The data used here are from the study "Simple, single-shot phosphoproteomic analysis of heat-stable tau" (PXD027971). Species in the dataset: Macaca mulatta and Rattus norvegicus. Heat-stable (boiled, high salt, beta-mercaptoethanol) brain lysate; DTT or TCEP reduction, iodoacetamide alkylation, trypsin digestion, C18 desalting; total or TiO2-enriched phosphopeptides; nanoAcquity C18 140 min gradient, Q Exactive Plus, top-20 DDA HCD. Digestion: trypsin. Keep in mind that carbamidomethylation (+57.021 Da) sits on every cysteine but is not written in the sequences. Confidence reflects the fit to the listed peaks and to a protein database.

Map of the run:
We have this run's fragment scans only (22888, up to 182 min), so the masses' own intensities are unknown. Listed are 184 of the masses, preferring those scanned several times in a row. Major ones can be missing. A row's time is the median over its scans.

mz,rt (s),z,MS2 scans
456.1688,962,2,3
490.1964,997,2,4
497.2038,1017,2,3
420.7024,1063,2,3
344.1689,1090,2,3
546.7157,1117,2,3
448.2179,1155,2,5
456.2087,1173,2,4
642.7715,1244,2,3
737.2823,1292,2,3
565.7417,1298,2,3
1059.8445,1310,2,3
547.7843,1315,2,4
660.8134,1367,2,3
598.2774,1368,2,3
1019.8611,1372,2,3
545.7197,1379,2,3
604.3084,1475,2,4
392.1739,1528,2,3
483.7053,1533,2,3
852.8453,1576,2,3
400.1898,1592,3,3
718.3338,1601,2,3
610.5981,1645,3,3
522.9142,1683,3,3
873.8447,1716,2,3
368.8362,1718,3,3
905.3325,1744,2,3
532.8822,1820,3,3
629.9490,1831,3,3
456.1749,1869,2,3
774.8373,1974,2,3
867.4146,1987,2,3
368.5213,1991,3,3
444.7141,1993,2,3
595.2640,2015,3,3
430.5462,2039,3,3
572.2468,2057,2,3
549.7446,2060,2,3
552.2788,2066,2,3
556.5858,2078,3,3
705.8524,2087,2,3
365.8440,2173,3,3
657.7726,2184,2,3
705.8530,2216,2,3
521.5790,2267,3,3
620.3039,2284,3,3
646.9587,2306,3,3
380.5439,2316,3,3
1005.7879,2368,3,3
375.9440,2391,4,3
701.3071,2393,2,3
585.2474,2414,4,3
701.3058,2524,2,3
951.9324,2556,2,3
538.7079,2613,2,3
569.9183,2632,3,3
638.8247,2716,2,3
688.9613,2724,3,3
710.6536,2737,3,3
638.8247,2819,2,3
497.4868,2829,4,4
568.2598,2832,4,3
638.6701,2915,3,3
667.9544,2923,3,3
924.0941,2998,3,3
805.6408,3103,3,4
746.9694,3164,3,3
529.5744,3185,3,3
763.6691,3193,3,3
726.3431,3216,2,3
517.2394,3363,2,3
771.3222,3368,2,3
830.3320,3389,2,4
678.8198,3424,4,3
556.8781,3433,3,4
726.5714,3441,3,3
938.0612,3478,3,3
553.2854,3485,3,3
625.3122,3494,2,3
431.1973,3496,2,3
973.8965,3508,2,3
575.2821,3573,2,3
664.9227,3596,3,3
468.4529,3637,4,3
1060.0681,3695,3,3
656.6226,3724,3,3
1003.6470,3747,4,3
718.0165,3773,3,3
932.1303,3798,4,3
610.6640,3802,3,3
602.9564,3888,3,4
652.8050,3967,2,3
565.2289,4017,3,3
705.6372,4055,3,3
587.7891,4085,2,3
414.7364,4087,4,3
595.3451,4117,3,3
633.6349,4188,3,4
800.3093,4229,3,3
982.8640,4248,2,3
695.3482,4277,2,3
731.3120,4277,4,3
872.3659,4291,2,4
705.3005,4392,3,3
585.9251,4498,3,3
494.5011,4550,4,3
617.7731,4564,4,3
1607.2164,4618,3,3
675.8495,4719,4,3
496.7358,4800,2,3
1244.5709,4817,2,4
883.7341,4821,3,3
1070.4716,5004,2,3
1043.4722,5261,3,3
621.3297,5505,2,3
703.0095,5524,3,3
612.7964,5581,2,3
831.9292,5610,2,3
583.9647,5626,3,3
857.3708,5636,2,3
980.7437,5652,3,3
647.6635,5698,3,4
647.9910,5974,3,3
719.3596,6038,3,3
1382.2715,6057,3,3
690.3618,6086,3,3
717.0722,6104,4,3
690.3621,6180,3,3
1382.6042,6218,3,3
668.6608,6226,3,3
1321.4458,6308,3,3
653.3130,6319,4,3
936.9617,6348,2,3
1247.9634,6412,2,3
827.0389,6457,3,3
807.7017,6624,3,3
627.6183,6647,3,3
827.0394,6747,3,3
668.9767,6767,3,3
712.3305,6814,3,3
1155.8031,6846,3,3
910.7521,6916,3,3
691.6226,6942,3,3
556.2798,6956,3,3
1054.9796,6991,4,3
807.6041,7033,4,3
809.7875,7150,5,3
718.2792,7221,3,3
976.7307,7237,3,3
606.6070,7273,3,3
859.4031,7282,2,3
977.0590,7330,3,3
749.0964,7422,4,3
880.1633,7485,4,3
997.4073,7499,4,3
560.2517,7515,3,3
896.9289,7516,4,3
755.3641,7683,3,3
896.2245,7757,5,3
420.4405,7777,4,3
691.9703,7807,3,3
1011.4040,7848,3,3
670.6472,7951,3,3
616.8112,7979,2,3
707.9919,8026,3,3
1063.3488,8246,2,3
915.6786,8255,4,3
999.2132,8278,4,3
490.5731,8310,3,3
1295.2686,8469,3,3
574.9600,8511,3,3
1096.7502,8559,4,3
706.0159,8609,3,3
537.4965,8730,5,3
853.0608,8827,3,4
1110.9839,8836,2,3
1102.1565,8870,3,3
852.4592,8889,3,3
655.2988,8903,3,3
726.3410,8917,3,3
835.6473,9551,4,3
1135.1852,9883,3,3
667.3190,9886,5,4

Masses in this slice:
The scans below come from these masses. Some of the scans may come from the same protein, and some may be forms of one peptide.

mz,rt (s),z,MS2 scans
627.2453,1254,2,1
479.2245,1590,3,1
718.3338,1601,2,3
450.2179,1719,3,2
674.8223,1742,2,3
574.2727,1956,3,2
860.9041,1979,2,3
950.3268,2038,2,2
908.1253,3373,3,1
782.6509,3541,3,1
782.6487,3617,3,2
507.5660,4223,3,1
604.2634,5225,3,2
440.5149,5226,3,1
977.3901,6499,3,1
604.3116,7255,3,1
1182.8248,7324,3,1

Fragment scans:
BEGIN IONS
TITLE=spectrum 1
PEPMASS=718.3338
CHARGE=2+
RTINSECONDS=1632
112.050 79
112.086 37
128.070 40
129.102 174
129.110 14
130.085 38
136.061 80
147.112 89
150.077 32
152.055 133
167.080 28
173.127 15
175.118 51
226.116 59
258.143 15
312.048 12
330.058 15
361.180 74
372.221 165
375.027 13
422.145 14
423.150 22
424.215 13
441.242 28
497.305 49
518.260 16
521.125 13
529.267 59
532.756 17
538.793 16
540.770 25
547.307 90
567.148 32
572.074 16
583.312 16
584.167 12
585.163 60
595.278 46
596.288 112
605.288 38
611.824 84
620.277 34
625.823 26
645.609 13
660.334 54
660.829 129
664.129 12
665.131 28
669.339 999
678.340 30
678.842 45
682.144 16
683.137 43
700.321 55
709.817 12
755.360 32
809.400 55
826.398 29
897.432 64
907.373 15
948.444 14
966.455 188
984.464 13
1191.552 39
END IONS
Candidate sequences:
- DEKRPEAAS[Phospho]PQK - 99%
Fragment annotation: 669.339 (p-H3PO4++), 966.455 (b9-H3PO4), 129.102 (y1-H2O), 372.221 (y3), 596.288 (y10++), 547.307 (y10-H3PO4++), 147.112 (y1), 611.824 (y11-H3PO4++), 897.432 (b8), 529.267 (b4), 226.116 (internal PQ), 809.400 (y8-H3PO4), 1191.552 (b11-H3PO4), 130.085 (y1-NH3), 112.086 (imm. R-NH3), 755.360 (b6), 826.398 (b7), 441.242 (y4-H3PO4), 583.312 (y6-H3PO4), 907.373 (y8), 258.143 (y2-NH3), 709.817 (p-NH3++)

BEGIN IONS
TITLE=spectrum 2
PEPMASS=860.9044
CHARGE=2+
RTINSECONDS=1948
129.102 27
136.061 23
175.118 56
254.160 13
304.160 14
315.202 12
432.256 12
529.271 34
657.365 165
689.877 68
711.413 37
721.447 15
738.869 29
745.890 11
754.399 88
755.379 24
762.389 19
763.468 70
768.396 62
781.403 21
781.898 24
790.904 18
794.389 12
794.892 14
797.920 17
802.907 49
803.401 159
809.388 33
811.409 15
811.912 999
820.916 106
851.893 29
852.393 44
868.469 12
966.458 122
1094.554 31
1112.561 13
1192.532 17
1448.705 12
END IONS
Against scan 1, this peptide measures about 285.14 Da heavier. Shared peaks include scan 1's b4. Moved by the same mass, divided by the ion's charge: that scan's y1 to 432.256 (y3 here), y3 to 657.365 (y5 here), y8 to 1192.532 (y10 here), y10++ to 738.869 (y12++ here).
Candidate sequences:
- DEKRPEAAS[Phospho]PQKER - 99%
Fragment annotation: 811.912 (p-H3PO4++), 657.365 (y5), 754.399 (y13-H3PO4++), 689.877 (y12-H3PO4++), 175.118 (y1), 852.393 (p-NH3++), 529.271 (b4), 1094.554 (y10-H3PO4), 738.869 (y12++), 851.893 (p-H2O++), 1192.532 (y10), 304.160 (y2), 794.892 (y13-H2O++ iso1), 254.160 (internal RP), 432.256 (y3), 1448.705 (b13-H3PO4), 794.389 (y13-H2O++), 868.469 (y8-H3PO4)

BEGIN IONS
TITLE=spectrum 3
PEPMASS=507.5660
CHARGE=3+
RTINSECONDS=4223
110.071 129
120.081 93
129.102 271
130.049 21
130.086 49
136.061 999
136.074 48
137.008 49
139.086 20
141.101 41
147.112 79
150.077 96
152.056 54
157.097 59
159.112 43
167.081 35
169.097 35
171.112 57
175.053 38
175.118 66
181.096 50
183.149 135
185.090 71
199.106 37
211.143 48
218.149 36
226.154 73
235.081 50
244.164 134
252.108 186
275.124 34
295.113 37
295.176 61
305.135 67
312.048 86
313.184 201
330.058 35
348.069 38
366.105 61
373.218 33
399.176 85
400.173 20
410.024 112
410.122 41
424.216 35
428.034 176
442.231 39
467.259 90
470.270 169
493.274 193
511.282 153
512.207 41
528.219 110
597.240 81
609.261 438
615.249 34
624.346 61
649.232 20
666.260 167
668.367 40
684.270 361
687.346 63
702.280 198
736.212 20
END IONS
Candidate sequences:
- NHFESSPLPTS[Phospho]PK - 98%
Fragment annotation: 609.261 (y5), 684.270 (b6-H2O), 129.102 (y1-H2O), 313.184 (y3-H3PO4), 702.280 (b6), 252.108 (b2), 511.282 (y5-H3PO4), 244.164 (y2), 110.071 (imm. H), 528.219 (b4), 120.081 (imm. F), 399.176 (b3), 597.240 (b5-H2O), 147.112 (y1), 226.154 (y2-H2O), 305.135 (y5++), 366.105 (internal PTS[Phospho]), 157.097 (y3-H3PO4++), 235.081 (b2-NH3), 130.086 (y1-NH3), 512.207 (y4), 615.249 (b5), 400.173 (b7++)

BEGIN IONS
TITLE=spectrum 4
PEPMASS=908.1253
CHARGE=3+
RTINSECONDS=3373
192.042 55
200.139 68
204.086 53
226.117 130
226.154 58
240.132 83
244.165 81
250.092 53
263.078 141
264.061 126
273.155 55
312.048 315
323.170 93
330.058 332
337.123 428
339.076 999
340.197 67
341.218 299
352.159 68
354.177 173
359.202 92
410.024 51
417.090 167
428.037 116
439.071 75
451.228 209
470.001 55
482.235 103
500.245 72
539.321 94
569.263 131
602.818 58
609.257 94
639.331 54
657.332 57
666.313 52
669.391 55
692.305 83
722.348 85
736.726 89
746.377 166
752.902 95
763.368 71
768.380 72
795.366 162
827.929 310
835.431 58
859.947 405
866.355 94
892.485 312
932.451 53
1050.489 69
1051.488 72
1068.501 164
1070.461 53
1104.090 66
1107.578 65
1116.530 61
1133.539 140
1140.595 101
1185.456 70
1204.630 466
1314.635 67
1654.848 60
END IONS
Candidate sequences:
- GSGVAQSPQQQPPQQPSQPQQPTPPK - 90%
Fragment annotation: 1204.630 (y11), 892.485 (y8), 827.929 (y15++), 341.218 (y3), 451.228 (internal QQPP), 354.177 (b5-H2O), 1068.501 (b11), 795.366 (b9-NH3), 569.263 (b7-H2O), 482.235 (b6-H2O), 539.321 (y5), 323.170 (internal QPP), 244.165 (y2), 1051.488 (b11-H2O iso1), 500.245 (b6), 1050.489 (b11-H2O), 1107.578 (y10), 1654.848 (y15), 226.154 (y2-H2O), 602.818 (y11++), 666.313 (b8-H2O)

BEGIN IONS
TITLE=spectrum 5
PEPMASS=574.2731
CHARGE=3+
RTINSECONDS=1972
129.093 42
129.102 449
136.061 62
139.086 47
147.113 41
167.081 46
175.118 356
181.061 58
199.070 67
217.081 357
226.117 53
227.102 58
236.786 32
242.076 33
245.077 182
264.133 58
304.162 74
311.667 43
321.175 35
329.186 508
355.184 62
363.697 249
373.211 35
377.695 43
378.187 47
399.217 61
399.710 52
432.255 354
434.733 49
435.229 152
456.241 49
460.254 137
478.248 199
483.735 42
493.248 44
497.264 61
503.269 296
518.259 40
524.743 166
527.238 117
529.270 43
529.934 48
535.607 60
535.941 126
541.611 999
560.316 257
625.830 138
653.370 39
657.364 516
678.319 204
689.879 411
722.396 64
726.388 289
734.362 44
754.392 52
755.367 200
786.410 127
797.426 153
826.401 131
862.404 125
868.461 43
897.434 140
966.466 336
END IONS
The same neutral mass as scan 2, at another charge and at about the same time. The peaks in common include that scan's b4, y1, y2, y3 and y5.
Candidate sequences:
- DEKRPEAAS[Phospho]PQKER - 99%
Fragment annotation: 541.611 (p-H3PO4+++), 657.364 (y5), 329.186 (y5++), 689.879 (y12-H3PO4++), 217.081 (a2), 175.118 (y1), 432.255 (y3), 966.466 (b9-H3PO4), 726.388 (y6-H3PO4), 560.316 (y4), 363.697 (y6-H3PO4++), 755.367 (b6), 245.077 (b2), 797.426 (y7-H3PO4), 897.434 (b8), 625.830 (y11-H3PO4++), 826.401 (b7), 304.162 (y2), 399.217 (y7-H3PO4++), 227.102 (internal PE), 226.117 (internal PQ), 754.392 (y13-H3PO4++), 434.733 (y8-H3PO4++), 378.187 (b6++), 868.461 (y8-H3PO4), 529.270 (b4), 483.735 (b9-H3PO4++)

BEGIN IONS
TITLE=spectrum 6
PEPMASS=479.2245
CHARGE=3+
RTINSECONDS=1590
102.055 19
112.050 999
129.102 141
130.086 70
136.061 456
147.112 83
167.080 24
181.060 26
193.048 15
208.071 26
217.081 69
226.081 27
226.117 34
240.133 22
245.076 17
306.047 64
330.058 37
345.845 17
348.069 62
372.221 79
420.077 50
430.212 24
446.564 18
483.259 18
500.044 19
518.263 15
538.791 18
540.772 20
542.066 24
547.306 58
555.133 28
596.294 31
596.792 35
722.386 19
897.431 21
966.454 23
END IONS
The same neutral mass as scan 1, at another charge. Recurring here: that scan's b8, y1, y3 and y10++.
Candidate sequences:
- DEKRPEAAS[Phospho]PQK - 90%
Fragment annotation: 129.102 (y1-H2O), 147.112 (y1), 372.221 (y3), 130.086 (y1-NH3), 217.081 (a2), 547.306 (y10-H3PO4++), 596.792 (y10++ iso1), 596.294 (y10++), 966.454 (b9-H3PO4), 897.431 (b8), 102.055 (imm. E), 483.259 (y9-H3PO4++), 446.564 (p-H3PO4+++), 245.076 (b2)

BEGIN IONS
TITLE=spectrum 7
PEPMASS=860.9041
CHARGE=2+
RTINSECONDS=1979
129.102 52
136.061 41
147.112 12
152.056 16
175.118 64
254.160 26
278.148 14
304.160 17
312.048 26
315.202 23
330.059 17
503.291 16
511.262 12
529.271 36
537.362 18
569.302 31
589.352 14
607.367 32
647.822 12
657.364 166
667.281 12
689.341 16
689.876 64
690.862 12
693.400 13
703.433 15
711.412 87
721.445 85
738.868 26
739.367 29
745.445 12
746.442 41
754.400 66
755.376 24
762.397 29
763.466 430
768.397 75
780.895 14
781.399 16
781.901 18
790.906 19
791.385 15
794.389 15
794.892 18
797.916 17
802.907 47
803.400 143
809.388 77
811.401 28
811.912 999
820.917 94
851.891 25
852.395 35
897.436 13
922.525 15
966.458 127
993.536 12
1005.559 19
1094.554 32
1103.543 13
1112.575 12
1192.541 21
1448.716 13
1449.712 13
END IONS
Same precursor as scan 2. Shared peaks include that scan's b4, y1, y2, y5, y10 and y12++.
Candidate sequences:
- DEKRPEAAS[Phospho]PQKER - 99%
Fragment annotation: 811.912 (p-H3PO4++), 657.364 (y5), 803.400 (y13++), 966.458 (y8), 809.388 (b7-NH3), 754.400 (y13-H3PO4++), 175.118 (y1), 689.876 (y12-H3PO4++), 529.271 (b4), 852.395 (p-NH3++), 1094.554 (y10-H3PO4), 739.367 (y12++ iso1), 738.868 (y12++), 254.160 (internal RP), 851.891 (p-H2O++), 755.376 (b6), 1192.541 (y10), 794.892 (y13-NH3++), 304.160 (y2), 794.389 (y13-H2O++), 897.436 (b8), 1449.712 (b13-H3PO4 iso1), 1448.716 (b13-H3PO4), 511.262 (b4-H2O)

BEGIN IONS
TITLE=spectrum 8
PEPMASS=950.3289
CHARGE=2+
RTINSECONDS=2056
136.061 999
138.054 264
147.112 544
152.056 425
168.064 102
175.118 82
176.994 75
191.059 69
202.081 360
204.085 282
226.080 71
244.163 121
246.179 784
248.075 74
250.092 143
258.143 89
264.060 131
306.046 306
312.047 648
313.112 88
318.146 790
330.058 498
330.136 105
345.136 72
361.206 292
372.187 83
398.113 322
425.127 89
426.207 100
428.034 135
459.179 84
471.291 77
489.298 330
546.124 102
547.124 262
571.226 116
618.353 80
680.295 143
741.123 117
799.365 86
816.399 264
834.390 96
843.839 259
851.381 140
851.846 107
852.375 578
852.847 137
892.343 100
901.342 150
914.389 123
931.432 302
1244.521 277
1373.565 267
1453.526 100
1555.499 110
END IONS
Candidate sequences: unidentified

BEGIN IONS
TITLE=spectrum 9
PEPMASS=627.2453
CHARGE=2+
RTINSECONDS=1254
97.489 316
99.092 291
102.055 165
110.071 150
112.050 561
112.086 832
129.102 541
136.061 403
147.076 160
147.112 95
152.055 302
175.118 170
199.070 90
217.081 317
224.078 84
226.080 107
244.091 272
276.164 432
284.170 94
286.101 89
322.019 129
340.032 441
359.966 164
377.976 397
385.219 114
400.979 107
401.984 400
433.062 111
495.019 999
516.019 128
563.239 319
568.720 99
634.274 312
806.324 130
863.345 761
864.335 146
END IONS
Candidate sequences: unassigned

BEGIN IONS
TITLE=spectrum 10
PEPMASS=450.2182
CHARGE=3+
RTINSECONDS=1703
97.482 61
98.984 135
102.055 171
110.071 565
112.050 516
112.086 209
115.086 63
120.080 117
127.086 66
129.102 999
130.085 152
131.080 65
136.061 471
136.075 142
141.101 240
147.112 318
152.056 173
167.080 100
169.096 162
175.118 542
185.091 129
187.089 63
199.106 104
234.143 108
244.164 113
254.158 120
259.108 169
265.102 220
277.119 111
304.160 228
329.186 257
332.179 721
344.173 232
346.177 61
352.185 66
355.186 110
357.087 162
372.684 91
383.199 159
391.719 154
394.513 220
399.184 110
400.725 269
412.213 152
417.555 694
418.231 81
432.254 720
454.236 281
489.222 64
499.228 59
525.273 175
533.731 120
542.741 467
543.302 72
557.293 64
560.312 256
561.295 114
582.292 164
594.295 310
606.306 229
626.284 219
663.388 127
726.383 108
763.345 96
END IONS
Against scan 7, this peptide measures about 372.16 Da lighter. The peaks in common include that scan's y1 and y2. Shifted by that mass: that scan's b8 to 525.273 (b5 here).
Candidate sequences:
- RPEAAS[Phospho]PQKER - 99%
Fragment annotation: 432.254 (y3), 417.555 (p-H3PO4+++), 175.118 (y1), 594.295 (b6-H3PO4), 454.236 (b4), 329.186 (y5++), 560.312 (y4), 304.160 (y2), 112.086 (imm. R-NH3), 525.273 (b5), 102.055 (imm. E), 383.199 (b3), 254.158 (b2), 726.383 (y6-H3PO4), 346.177 (b7-H3PO4++)

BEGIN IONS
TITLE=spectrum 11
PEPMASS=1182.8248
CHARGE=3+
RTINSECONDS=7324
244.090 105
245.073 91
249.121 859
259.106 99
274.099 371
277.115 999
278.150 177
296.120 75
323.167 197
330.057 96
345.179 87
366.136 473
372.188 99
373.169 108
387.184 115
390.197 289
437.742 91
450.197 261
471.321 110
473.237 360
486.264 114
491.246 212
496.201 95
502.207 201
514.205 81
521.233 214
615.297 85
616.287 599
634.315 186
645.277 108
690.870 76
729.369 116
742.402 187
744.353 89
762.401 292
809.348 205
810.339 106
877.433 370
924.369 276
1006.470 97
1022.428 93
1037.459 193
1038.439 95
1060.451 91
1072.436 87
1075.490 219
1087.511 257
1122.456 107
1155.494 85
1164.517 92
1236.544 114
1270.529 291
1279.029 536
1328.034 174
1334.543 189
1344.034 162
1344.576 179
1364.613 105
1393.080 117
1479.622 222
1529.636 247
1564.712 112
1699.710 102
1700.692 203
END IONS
Candidate sequences:
- EFITGDVEPTDAESAWHS[Phospho]ENEEDDKLAGDMK isolated at M+1 - 65%
- EFITGDVEPTDAES[Phospho]AWHSENEEDDKLAGDMK isolated at M+1 - 25%
Too few site-determining ions to place the modification firmly.
Fragment annotation, assuming the first: 277.115 (b2), 249.121 (a2), 1279.029 (y23-H3PO4++), 274.099 (internal TGD), 877.433 (y8), 473.237 (b4-H2O), 762.401 (y7), 390.197 (b3), 450.197 (y4), 1529.636 (y28-H3PO4++), 521.233 (y5), 491.246 (b4), 634.315 (y6), 278.150 (y2), 1393.080 (y25-H3PO4++), 387.184 (internal ITGD), 373.169 (internal TGDV), 645.277 (b6-H2O), 1122.456 (y20-H3PO4++), 244.090 (internal EN), 1699.710 (y15-H3PO4), 259.106 (b2-H2O), 372.188 (b3-H2O), 1022.428 (y18-H3PO4++), 245.073 (internal ED), 744.353 (b7-H2O), 514.205 (internal PTDAE)

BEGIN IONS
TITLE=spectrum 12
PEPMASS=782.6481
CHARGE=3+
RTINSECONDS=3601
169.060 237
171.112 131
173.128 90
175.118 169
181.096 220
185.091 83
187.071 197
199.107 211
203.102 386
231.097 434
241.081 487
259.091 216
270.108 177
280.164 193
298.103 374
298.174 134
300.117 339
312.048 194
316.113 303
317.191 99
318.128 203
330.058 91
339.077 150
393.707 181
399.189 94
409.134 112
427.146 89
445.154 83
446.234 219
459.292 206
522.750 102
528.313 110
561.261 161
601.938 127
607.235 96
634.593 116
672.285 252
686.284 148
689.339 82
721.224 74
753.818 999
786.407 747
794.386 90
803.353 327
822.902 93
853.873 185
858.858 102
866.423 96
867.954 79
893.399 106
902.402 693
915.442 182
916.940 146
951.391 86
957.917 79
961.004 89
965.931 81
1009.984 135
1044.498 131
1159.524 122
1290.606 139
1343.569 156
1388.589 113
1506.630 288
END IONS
Candidate sequences:
- EGEEPTVYS[Phospho]DDEEPKDEAAR - 99%
Fragment annotation: 753.818 (y13-H3PO4++), 786.407 (y7), 902.402 (y16-H3PO4++), 241.081 (internal EE-H2O), 231.097 (internal EE-CO), 298.103 (b3-H2O), 803.353 (y14-H3PO4++), 316.113 (b3), 1506.630 (y13-H3PO4), 672.285 (y12-H3PO4++), 169.060 (b2-H2O), 181.096 (internal PT-H2O), 446.234 (y4), 259.091 (internal EE), 199.107 (internal PT), 187.071 (b2), 280.164 (internal PTV-H2O), 853.873 (y15-H3PO4++), 915.442 (y8), 393.707 (y7++), 175.118 (y1), 561.261 (y5), 1343.569 (y12-H3PO4), 298.174 (internal PTV), 171.112 (internal PT-CO), 1044.498 (y9), 1159.524 (y10), 522.750 (y9++), 317.191 (y3), 427.146 (b4-H2O), 951.391 (y16++), 445.154 (b4)

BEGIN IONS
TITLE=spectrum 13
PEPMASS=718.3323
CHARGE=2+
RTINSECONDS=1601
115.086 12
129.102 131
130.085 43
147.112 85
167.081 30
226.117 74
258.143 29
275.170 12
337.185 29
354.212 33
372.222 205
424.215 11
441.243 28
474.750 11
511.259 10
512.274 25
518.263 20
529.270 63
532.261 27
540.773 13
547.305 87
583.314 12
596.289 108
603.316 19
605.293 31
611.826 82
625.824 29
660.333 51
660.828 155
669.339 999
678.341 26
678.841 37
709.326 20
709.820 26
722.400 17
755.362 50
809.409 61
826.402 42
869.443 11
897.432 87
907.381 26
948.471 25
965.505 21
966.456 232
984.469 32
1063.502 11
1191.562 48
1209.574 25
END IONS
Same neutral mass as scan 6, at another charge and at about the same time. The peaks in common include scan 6's b8, y1, y3 and y10++.
Candidate sequences:
- DEKRPEAAS[Phospho]PQK - 99%
Fragment annotation: 669.339 (p-H3PO4++), 966.456 (b9-H3PO4), 372.222 (y3), 129.102 (y1-H2O), 596.289 (y10++), 897.432 (b8), 547.305 (y10-H3PO4++), 147.112 (y1), 611.826 (y11-H3PO4++), 226.117 (internal PQ), 529.270 (b4), 809.409 (y8-H3PO4), 755.362 (b6), 1191.562 (b11-H3PO4), 130.085 (y1-NH3), 826.402 (b7), 354.212 (y3-H2O), 258.143 (y2-NH3), 441.243 (y4-H3PO4), 532.261 (b10-H3PO4++), 907.381 (y8), 709.820 (p-NH3++), 512.274 (y5-H3PO4), 965.505 (y9-H3PO4), 709.326 (p-H2O++), 275.170 (y2), 583.314 (y6-H3PO4), 869.443 (a8), 511.259 (b4-H2O)

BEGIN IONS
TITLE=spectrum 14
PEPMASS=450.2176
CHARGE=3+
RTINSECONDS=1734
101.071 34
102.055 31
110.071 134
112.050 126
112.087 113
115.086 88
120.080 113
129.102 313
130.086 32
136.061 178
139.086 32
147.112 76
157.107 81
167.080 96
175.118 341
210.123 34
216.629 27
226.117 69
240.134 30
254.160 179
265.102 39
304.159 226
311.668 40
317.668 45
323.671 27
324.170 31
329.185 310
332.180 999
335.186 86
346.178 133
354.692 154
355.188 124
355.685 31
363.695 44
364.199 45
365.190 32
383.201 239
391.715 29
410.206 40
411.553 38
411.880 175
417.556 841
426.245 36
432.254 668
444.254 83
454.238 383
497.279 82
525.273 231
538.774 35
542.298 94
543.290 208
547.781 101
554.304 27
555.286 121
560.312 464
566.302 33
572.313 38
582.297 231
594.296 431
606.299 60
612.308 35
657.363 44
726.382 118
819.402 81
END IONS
Same precursor as scan 10. Recurring here: scan 10's b3, b4, b5, y1, y2, y3, y4 and y5++.
Candidate sequences:
- RPEAAS[Phospho]PQKER - 99%
Fragment annotation: 417.556 (p-H3PO4+++), 432.254 (y3), 560.312 (y4), 594.296 (b6-H3PO4), 454.238 (b4), 175.118 (y1), 329.185 (y5++), 383.201 (b3), 525.273 (b5), 304.159 (y2), 543.290 (y4-NH3), 254.160 (b2), 346.178 (b7-H3PO4++), 726.382 (y6-H3PO4), 112.087 (imm. R-NH3), 547.781 (y10-H3PO4++), 542.298 (y4-H2O), 497.279 (a5), 157.107 (y1-H2O), 819.402 (b8-H3PO4), 226.117 (internal PQ), 657.363 (y5), 363.695 (y6-H3PO4++), 410.206 (b8-H3PO4++), 426.245 (a4), 538.774 (b10-H3PO4++), 101.071 (imm. Q), 365.190 (b3-H2O), 102.055 (imm. E), 216.629 (y3++)

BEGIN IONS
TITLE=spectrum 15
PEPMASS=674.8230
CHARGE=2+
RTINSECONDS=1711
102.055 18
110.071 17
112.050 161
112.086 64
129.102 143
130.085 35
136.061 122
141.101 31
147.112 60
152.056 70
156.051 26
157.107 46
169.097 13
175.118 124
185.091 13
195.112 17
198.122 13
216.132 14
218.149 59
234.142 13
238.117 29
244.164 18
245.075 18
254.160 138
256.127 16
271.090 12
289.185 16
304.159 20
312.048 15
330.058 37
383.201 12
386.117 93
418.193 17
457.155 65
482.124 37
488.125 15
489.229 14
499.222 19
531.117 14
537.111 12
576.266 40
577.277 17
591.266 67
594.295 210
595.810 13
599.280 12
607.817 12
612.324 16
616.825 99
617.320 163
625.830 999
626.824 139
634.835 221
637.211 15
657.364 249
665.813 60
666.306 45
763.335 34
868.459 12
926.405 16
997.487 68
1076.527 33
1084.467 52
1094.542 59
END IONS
Same neutral mass as scan 14, in a different charge state and at about the same time. The peaks in common include scan 14's b2, b3, y1, y2 and y5.
Candidate sequences:
- RPEAAS[Phospho]PQKER - 99%
Fragment annotation: 625.830 (p-H3PO4++), 657.364 (y5), 594.295 (b6-H3PO4), 254.160 (b2), 175.118 (y1), 112.086 (imm. R-NH3), 665.813 (p-H2O++), 1094.542 (y10-H3PO4), 157.107 (y1-H2O), 666.306 (p-NH3++), 304.159 (y2), 102.055 (imm. E), 383.201 (b3), 868.459 (y8-H3PO4)

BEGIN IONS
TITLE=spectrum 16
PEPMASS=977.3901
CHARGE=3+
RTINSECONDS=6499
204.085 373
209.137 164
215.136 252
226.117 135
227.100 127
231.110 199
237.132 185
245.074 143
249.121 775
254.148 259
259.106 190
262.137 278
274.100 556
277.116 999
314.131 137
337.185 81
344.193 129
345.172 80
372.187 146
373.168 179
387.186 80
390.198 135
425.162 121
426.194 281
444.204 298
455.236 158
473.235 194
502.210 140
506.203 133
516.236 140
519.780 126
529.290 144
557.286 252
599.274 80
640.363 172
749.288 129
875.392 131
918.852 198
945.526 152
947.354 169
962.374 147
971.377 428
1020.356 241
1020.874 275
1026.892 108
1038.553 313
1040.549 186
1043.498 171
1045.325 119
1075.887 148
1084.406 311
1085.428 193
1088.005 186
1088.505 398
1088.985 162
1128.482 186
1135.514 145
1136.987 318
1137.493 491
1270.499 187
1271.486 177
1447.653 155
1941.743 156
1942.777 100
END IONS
Candidate sequences:
- EFITGDVEPTDAESAWHS[Phospho]ENEEDDK - 90%
Fragment annotation: 277.116 (b2), 249.121 (a2), 274.100 (internal TGD), 971.377 (p-H2O+++), 1084.406 (y9-H3PO4), 262.137 (y2), 473.235 (b4-H2O), 1085.428 (y19-H3PO4++), 259.106 (b2-H2O), 373.168 (internal TGDV), 947.354 (y8-H3PO4), 1941.743 (y17-H3PO4), 1075.887 (y18-H2O++), 372.187 (b3-H2O), 314.131 (internal PTD), 390.198 (b3), 506.203 (y4), 749.288 (y6), 1045.325 (y8), 387.186 (internal ITGD)

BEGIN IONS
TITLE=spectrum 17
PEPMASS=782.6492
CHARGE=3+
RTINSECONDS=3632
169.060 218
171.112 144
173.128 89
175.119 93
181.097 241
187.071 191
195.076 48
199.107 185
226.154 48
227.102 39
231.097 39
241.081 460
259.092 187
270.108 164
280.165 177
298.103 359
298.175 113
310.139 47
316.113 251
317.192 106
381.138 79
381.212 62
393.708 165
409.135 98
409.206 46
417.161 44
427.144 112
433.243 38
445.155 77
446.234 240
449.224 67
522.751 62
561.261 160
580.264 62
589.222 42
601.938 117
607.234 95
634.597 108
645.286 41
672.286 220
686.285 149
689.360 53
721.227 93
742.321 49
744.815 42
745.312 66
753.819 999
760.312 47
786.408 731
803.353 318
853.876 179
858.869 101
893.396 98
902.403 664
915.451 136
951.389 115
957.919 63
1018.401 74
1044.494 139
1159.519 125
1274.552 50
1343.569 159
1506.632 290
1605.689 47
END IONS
Same precursor as scan 12. Recurring here: that scan's y5, y7, y7++, y8, y9, y9++, y10 and y16++.
Candidate sequences:
- EGEEPTVYS[Phospho]DDEEPKDEAAR - 99%
Fragment annotation: 753.819 (y13-H3PO4++), 786.408 (y7), 902.403 (y16-H3PO4++), 241.081 (internal EE-H2O), 298.103 (b3-H2O), 803.353 (y14-H3PO4++), 1506.632 (y13-H3PO4), 316.113 (b3), 181.097 (internal PT-H2O), 446.234 (y4), 672.286 (y12-H3PO4++), 169.060 (b2-H2O), 187.071 (b2), 259.092 (internal EE), 199.107 (internal PT), 853.876 (y15-H3PO4++), 280.165 (internal PTV-H2O), 393.708 (y7++), 561.261 (y5), 1343.569 (y12-H3PO4), 171.112 (internal PT-CO), 1044.494 (y9), 915.451 (y8), 1159.519 (y10), 951.389 (y16++), 298.175 (internal PTV), 427.144 (b4-H2O), 317.192 (y3), 175.119 (y1), 445.155 (b4), 449.224 (y8-H2O++), 580.264 (y10++), 522.751 (y9++), 689.360 (y6), 1274.552 (y11), 742.321 (b7), 226.154 (internal PK), 1605.689 (y14-H3PO4), 417.161 (a4), 231.097 (internal EE-CO), 227.102 (internal EP)

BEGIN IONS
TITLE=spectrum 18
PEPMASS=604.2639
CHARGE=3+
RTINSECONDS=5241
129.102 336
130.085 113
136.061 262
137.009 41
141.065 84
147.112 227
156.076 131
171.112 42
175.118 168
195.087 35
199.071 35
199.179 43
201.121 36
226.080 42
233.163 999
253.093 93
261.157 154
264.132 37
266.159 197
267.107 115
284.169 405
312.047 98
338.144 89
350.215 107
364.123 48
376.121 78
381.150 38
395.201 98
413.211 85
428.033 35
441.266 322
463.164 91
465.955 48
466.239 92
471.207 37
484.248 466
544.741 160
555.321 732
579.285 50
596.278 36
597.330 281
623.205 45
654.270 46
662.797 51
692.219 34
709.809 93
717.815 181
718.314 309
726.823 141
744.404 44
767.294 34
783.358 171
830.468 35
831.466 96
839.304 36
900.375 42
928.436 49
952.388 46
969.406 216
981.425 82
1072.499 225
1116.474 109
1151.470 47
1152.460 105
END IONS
Candidate sequences:
- FLQDHGSDS[Phospho]FLAEHK - 95%
Fragment annotation: 233.163 (a2), 484.248 (y4), 284.169 (y2), 129.102 (y1-H2O), 597.330 (y5), 147.112 (y1), 1072.499 (y10-H3PO4), 969.406 (b9-H3PO4), 266.159 (y2-H2O), 783.358 (y14-H3PO4++), 261.157 (b2), 726.823 (y13-H3PO4++), 267.107 (internal EH), 130.085 (y1-NH3), 1116.474 (b10-H3PO4), 1152.460 (y10-H2O), 395.201 (y3-H2O), 253.093 (internal DH), 466.239 (y4-H2O), 338.144 (internal AEH), 413.211 (y3), 662.797 (y12-H3PO4++), 928.436 (y8-H3PO4), 654.270 (y11++), 744.404 (y6), 900.375 (b8), 381.150 (internal QDH), 195.087 (internal HG), 767.294 (y13-NH3++)

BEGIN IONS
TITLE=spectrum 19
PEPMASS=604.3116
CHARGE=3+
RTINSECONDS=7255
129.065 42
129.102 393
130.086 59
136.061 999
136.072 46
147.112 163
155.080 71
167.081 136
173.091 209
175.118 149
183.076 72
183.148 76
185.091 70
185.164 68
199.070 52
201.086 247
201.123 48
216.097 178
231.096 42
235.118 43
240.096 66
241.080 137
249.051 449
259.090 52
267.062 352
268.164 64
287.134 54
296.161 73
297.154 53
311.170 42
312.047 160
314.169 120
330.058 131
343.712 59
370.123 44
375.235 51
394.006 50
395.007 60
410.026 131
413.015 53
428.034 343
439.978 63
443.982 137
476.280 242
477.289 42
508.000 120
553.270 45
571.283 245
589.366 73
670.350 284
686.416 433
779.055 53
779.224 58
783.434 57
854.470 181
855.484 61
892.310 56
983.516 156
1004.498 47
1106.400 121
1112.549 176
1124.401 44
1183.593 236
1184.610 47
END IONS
Candidate sequences:
- EAIVSQAEEAIVGHTEK - 99%
Fragment annotation: 129.102 (y1-H2O), 670.350 (y6), 201.086 (b2), 571.283 (y5), 1183.593 (y11), 173.091 (a2), 854.470 (y8), 1112.549 (y10), 147.112 (y1), 983.516 (y9), 314.169 (b3), 296.161 (b3-H2O), 183.076 (b2-H2O), 130.086 (y1-NH3), 783.434 (y7), 287.134 (internal SQA), 553.270 (y5-H2O)

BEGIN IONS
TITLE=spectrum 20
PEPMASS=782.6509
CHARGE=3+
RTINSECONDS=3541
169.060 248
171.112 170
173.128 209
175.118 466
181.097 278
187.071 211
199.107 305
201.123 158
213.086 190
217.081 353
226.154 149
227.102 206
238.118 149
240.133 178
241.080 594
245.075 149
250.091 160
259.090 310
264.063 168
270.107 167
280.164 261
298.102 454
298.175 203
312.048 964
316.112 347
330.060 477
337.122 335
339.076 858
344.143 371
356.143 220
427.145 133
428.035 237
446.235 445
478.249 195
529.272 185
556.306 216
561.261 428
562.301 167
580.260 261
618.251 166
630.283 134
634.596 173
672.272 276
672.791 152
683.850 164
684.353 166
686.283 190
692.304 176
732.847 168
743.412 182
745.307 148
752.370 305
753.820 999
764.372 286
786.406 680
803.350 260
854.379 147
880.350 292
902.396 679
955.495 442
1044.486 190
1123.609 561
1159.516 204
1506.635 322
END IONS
The same precursor as scan 17, but 2 min earlier. The peaks in common include scan 17's b3, y1, y4, y5, y7, y9, y10 and y10++.
Candidate sequences:
- EGEEPTVYS[Phospho]DDEEPKDEAAR - 99%
Fragment annotation: 753.820 (y13-H3PO4++), 786.406 (y7), 902.396 (y16-H3PO4++), 175.118 (y1), 298.102 (b3-H2O), 446.235 (y4), 561.261 (y5), 316.112 (b3), 1506.635 (y13-H3PO4), 580.260 (y10++), 280.164 (internal PTV-H2O), 803.350 (y14-H3PO4++), 169.060 (b2-H2O), 356.143 (internal EEP), 187.071 (b2), 1159.516 (y10), 298.175 (internal PTV), 1044.486 (y9), 427.145 (b4-H2O)

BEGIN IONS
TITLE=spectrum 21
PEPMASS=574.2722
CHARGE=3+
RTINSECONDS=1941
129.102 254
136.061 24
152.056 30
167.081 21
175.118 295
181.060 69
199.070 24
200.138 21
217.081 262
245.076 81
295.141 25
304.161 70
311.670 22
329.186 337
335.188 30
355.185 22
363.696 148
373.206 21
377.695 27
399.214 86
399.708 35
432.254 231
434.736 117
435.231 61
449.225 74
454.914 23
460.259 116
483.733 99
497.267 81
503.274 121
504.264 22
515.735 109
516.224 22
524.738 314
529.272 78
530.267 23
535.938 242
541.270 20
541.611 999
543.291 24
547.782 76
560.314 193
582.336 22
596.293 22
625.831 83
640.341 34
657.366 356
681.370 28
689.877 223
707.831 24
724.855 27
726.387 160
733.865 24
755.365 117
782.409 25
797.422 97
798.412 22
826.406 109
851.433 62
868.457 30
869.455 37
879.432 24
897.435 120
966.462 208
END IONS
The same neutral mass as scan 2, at another charge and at about the same time. Recurring here: scan 2's b4, y1, y2, y3 and y5.
Candidate sequences:
- DEKRPEAAS[Phospho]PQKER - 99%
Fragment annotation: 541.611 (p-H3PO4+++), 657.366 (y5), 329.186 (y5++), 175.118 (y1), 217.081 (a2), 432.254 (y3), 689.877 (y12-H3PO4++), 966.462 (b9-H3PO4), 560.314 (y4), 726.387 (y6-H3PO4), 363.696 (y6-H3PO4++), 897.435 (b8), 434.736 (y8-H3PO4++), 755.365 (b6), 826.406 (b7), 797.422 (y7-H3PO4), 399.214 (y7-H3PO4++), 625.831 (y11-H3PO4++), 245.076 (b2), 529.272 (b4), 547.782 (y10-H3PO4++), 449.225 (b8++), 304.161 (y2), 640.341 (y5-NH3), 868.457 (y8-H3PO4), 724.855 (b13-H3PO4++), 543.291 (y4-NH3), 879.432 (b8-H2O), 596.293 (b11-H3PO4++), 798.412 (a7)

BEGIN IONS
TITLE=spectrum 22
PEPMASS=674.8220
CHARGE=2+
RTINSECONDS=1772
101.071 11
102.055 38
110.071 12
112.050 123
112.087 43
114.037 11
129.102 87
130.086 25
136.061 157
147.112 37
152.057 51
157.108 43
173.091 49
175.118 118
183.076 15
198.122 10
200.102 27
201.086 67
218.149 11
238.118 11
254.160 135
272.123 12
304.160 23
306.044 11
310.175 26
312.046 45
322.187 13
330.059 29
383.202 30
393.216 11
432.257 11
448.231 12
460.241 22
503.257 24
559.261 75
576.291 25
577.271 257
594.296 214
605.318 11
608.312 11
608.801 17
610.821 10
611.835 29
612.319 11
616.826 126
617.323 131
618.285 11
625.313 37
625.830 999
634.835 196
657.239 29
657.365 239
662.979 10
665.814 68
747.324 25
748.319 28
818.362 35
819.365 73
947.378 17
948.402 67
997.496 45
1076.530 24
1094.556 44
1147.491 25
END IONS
The same neutral mass as scan 14, at another charge. Recurring here: scan 14's b2, b3, y1, y2, y3 and y5.
Candidate sequences:
- RPEAAS[Phospho]PQKER - 99%
Fragment annotation: 625.830 (p-H3PO4++), 657.365 (y5), 594.296 (b6-H3PO4), 254.160 (b2), 175.118 (y1), 665.814 (p-H2O++), 201.086 (internal EA), 173.091 (internal EA-CO), 997.496 (y9-H3PO4), 1094.556 (y10-H3PO4), 112.087 (imm. R-NH3), 157.108 (y1-H2O), 102.055 (imm. E), 383.202 (b3), 304.160 (y2), 183.076 (internal EA-H2O), 272.123 (internal EAA), 432.257 (y3), 101.071 (imm. Q)

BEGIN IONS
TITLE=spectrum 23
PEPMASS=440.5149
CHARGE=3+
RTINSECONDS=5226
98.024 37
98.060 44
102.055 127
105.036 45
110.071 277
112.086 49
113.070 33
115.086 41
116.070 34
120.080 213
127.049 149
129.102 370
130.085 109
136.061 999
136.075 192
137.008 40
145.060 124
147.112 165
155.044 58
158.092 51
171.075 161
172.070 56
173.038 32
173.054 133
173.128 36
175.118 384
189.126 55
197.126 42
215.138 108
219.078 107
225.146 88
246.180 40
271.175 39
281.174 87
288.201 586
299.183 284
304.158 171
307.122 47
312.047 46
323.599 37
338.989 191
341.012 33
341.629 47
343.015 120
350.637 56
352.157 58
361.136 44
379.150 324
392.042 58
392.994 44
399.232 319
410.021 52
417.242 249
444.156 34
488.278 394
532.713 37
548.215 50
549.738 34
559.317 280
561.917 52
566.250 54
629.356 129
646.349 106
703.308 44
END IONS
Candidate sequences: no confident match

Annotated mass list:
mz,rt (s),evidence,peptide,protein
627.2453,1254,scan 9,unknown,-
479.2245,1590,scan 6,DEKRPEAAS[Phospho]PQK,Akap5
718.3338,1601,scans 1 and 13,DEKRPEAAS[Phospho]PQK,Akap5
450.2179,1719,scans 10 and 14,RPEAAS[Phospho]PQKER,Akap5
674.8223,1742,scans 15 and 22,RPEAAS[Phospho]PQKER,Akap5
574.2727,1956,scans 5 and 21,DEKRPEAAS[Phospho]PQKER,Akap5
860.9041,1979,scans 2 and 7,DEKRPEAAS[Phospho]PQKER,Akap5
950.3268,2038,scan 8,unknown,-
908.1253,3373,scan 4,GSGVAQSPQQQPPQQPSQPQQPTPPK,Pacs1
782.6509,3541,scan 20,EGEEPTVYS[Phospho]DDEEPKDEAAR,Pgrmc1
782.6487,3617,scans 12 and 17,EGEEPTVYS[Phospho]DDEEPKDEAAR,Pgrmc1
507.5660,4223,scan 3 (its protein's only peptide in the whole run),NHFESSPLPTS[Phospho]PK,KCNB1 (rests on one peptide)
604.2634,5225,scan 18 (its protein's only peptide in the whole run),FLQDHGSDS[Phospho]FLAEHK,Fkbp3 (rests on one peptide)
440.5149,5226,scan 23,unknown,-
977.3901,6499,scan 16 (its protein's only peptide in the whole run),EFITGDVEPTDAESAWHS[Phospho]ENEEDDK,Nap1l4 (rests on one peptide)
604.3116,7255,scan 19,EAIVSQAEEAIVGHTEK,a variant or close relative of Akap5
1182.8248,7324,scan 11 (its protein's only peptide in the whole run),EFITGDVEPTDAESAWHS[Phospho]ENEEDDKLAGDMK isolated at M+1 (site uncertain),Nap1l4 (rests on one peptide)

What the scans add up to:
- Scans 1, 2, 5, 6, 7, 10, 13, 14, 15, 19, 21 and 22: 4 peptides of A-kinase anchor protein 5 (Akap5, P24587, Rattus norvegicus) or of its close relatives.
- Scans 11 and 16: 2 peptides of Nucleosome assembly protein 1-like 4 (Nap1l4, Q5U2Z3, Rattus norvegicus). These scans cover residues 108-138 of its 386 residues.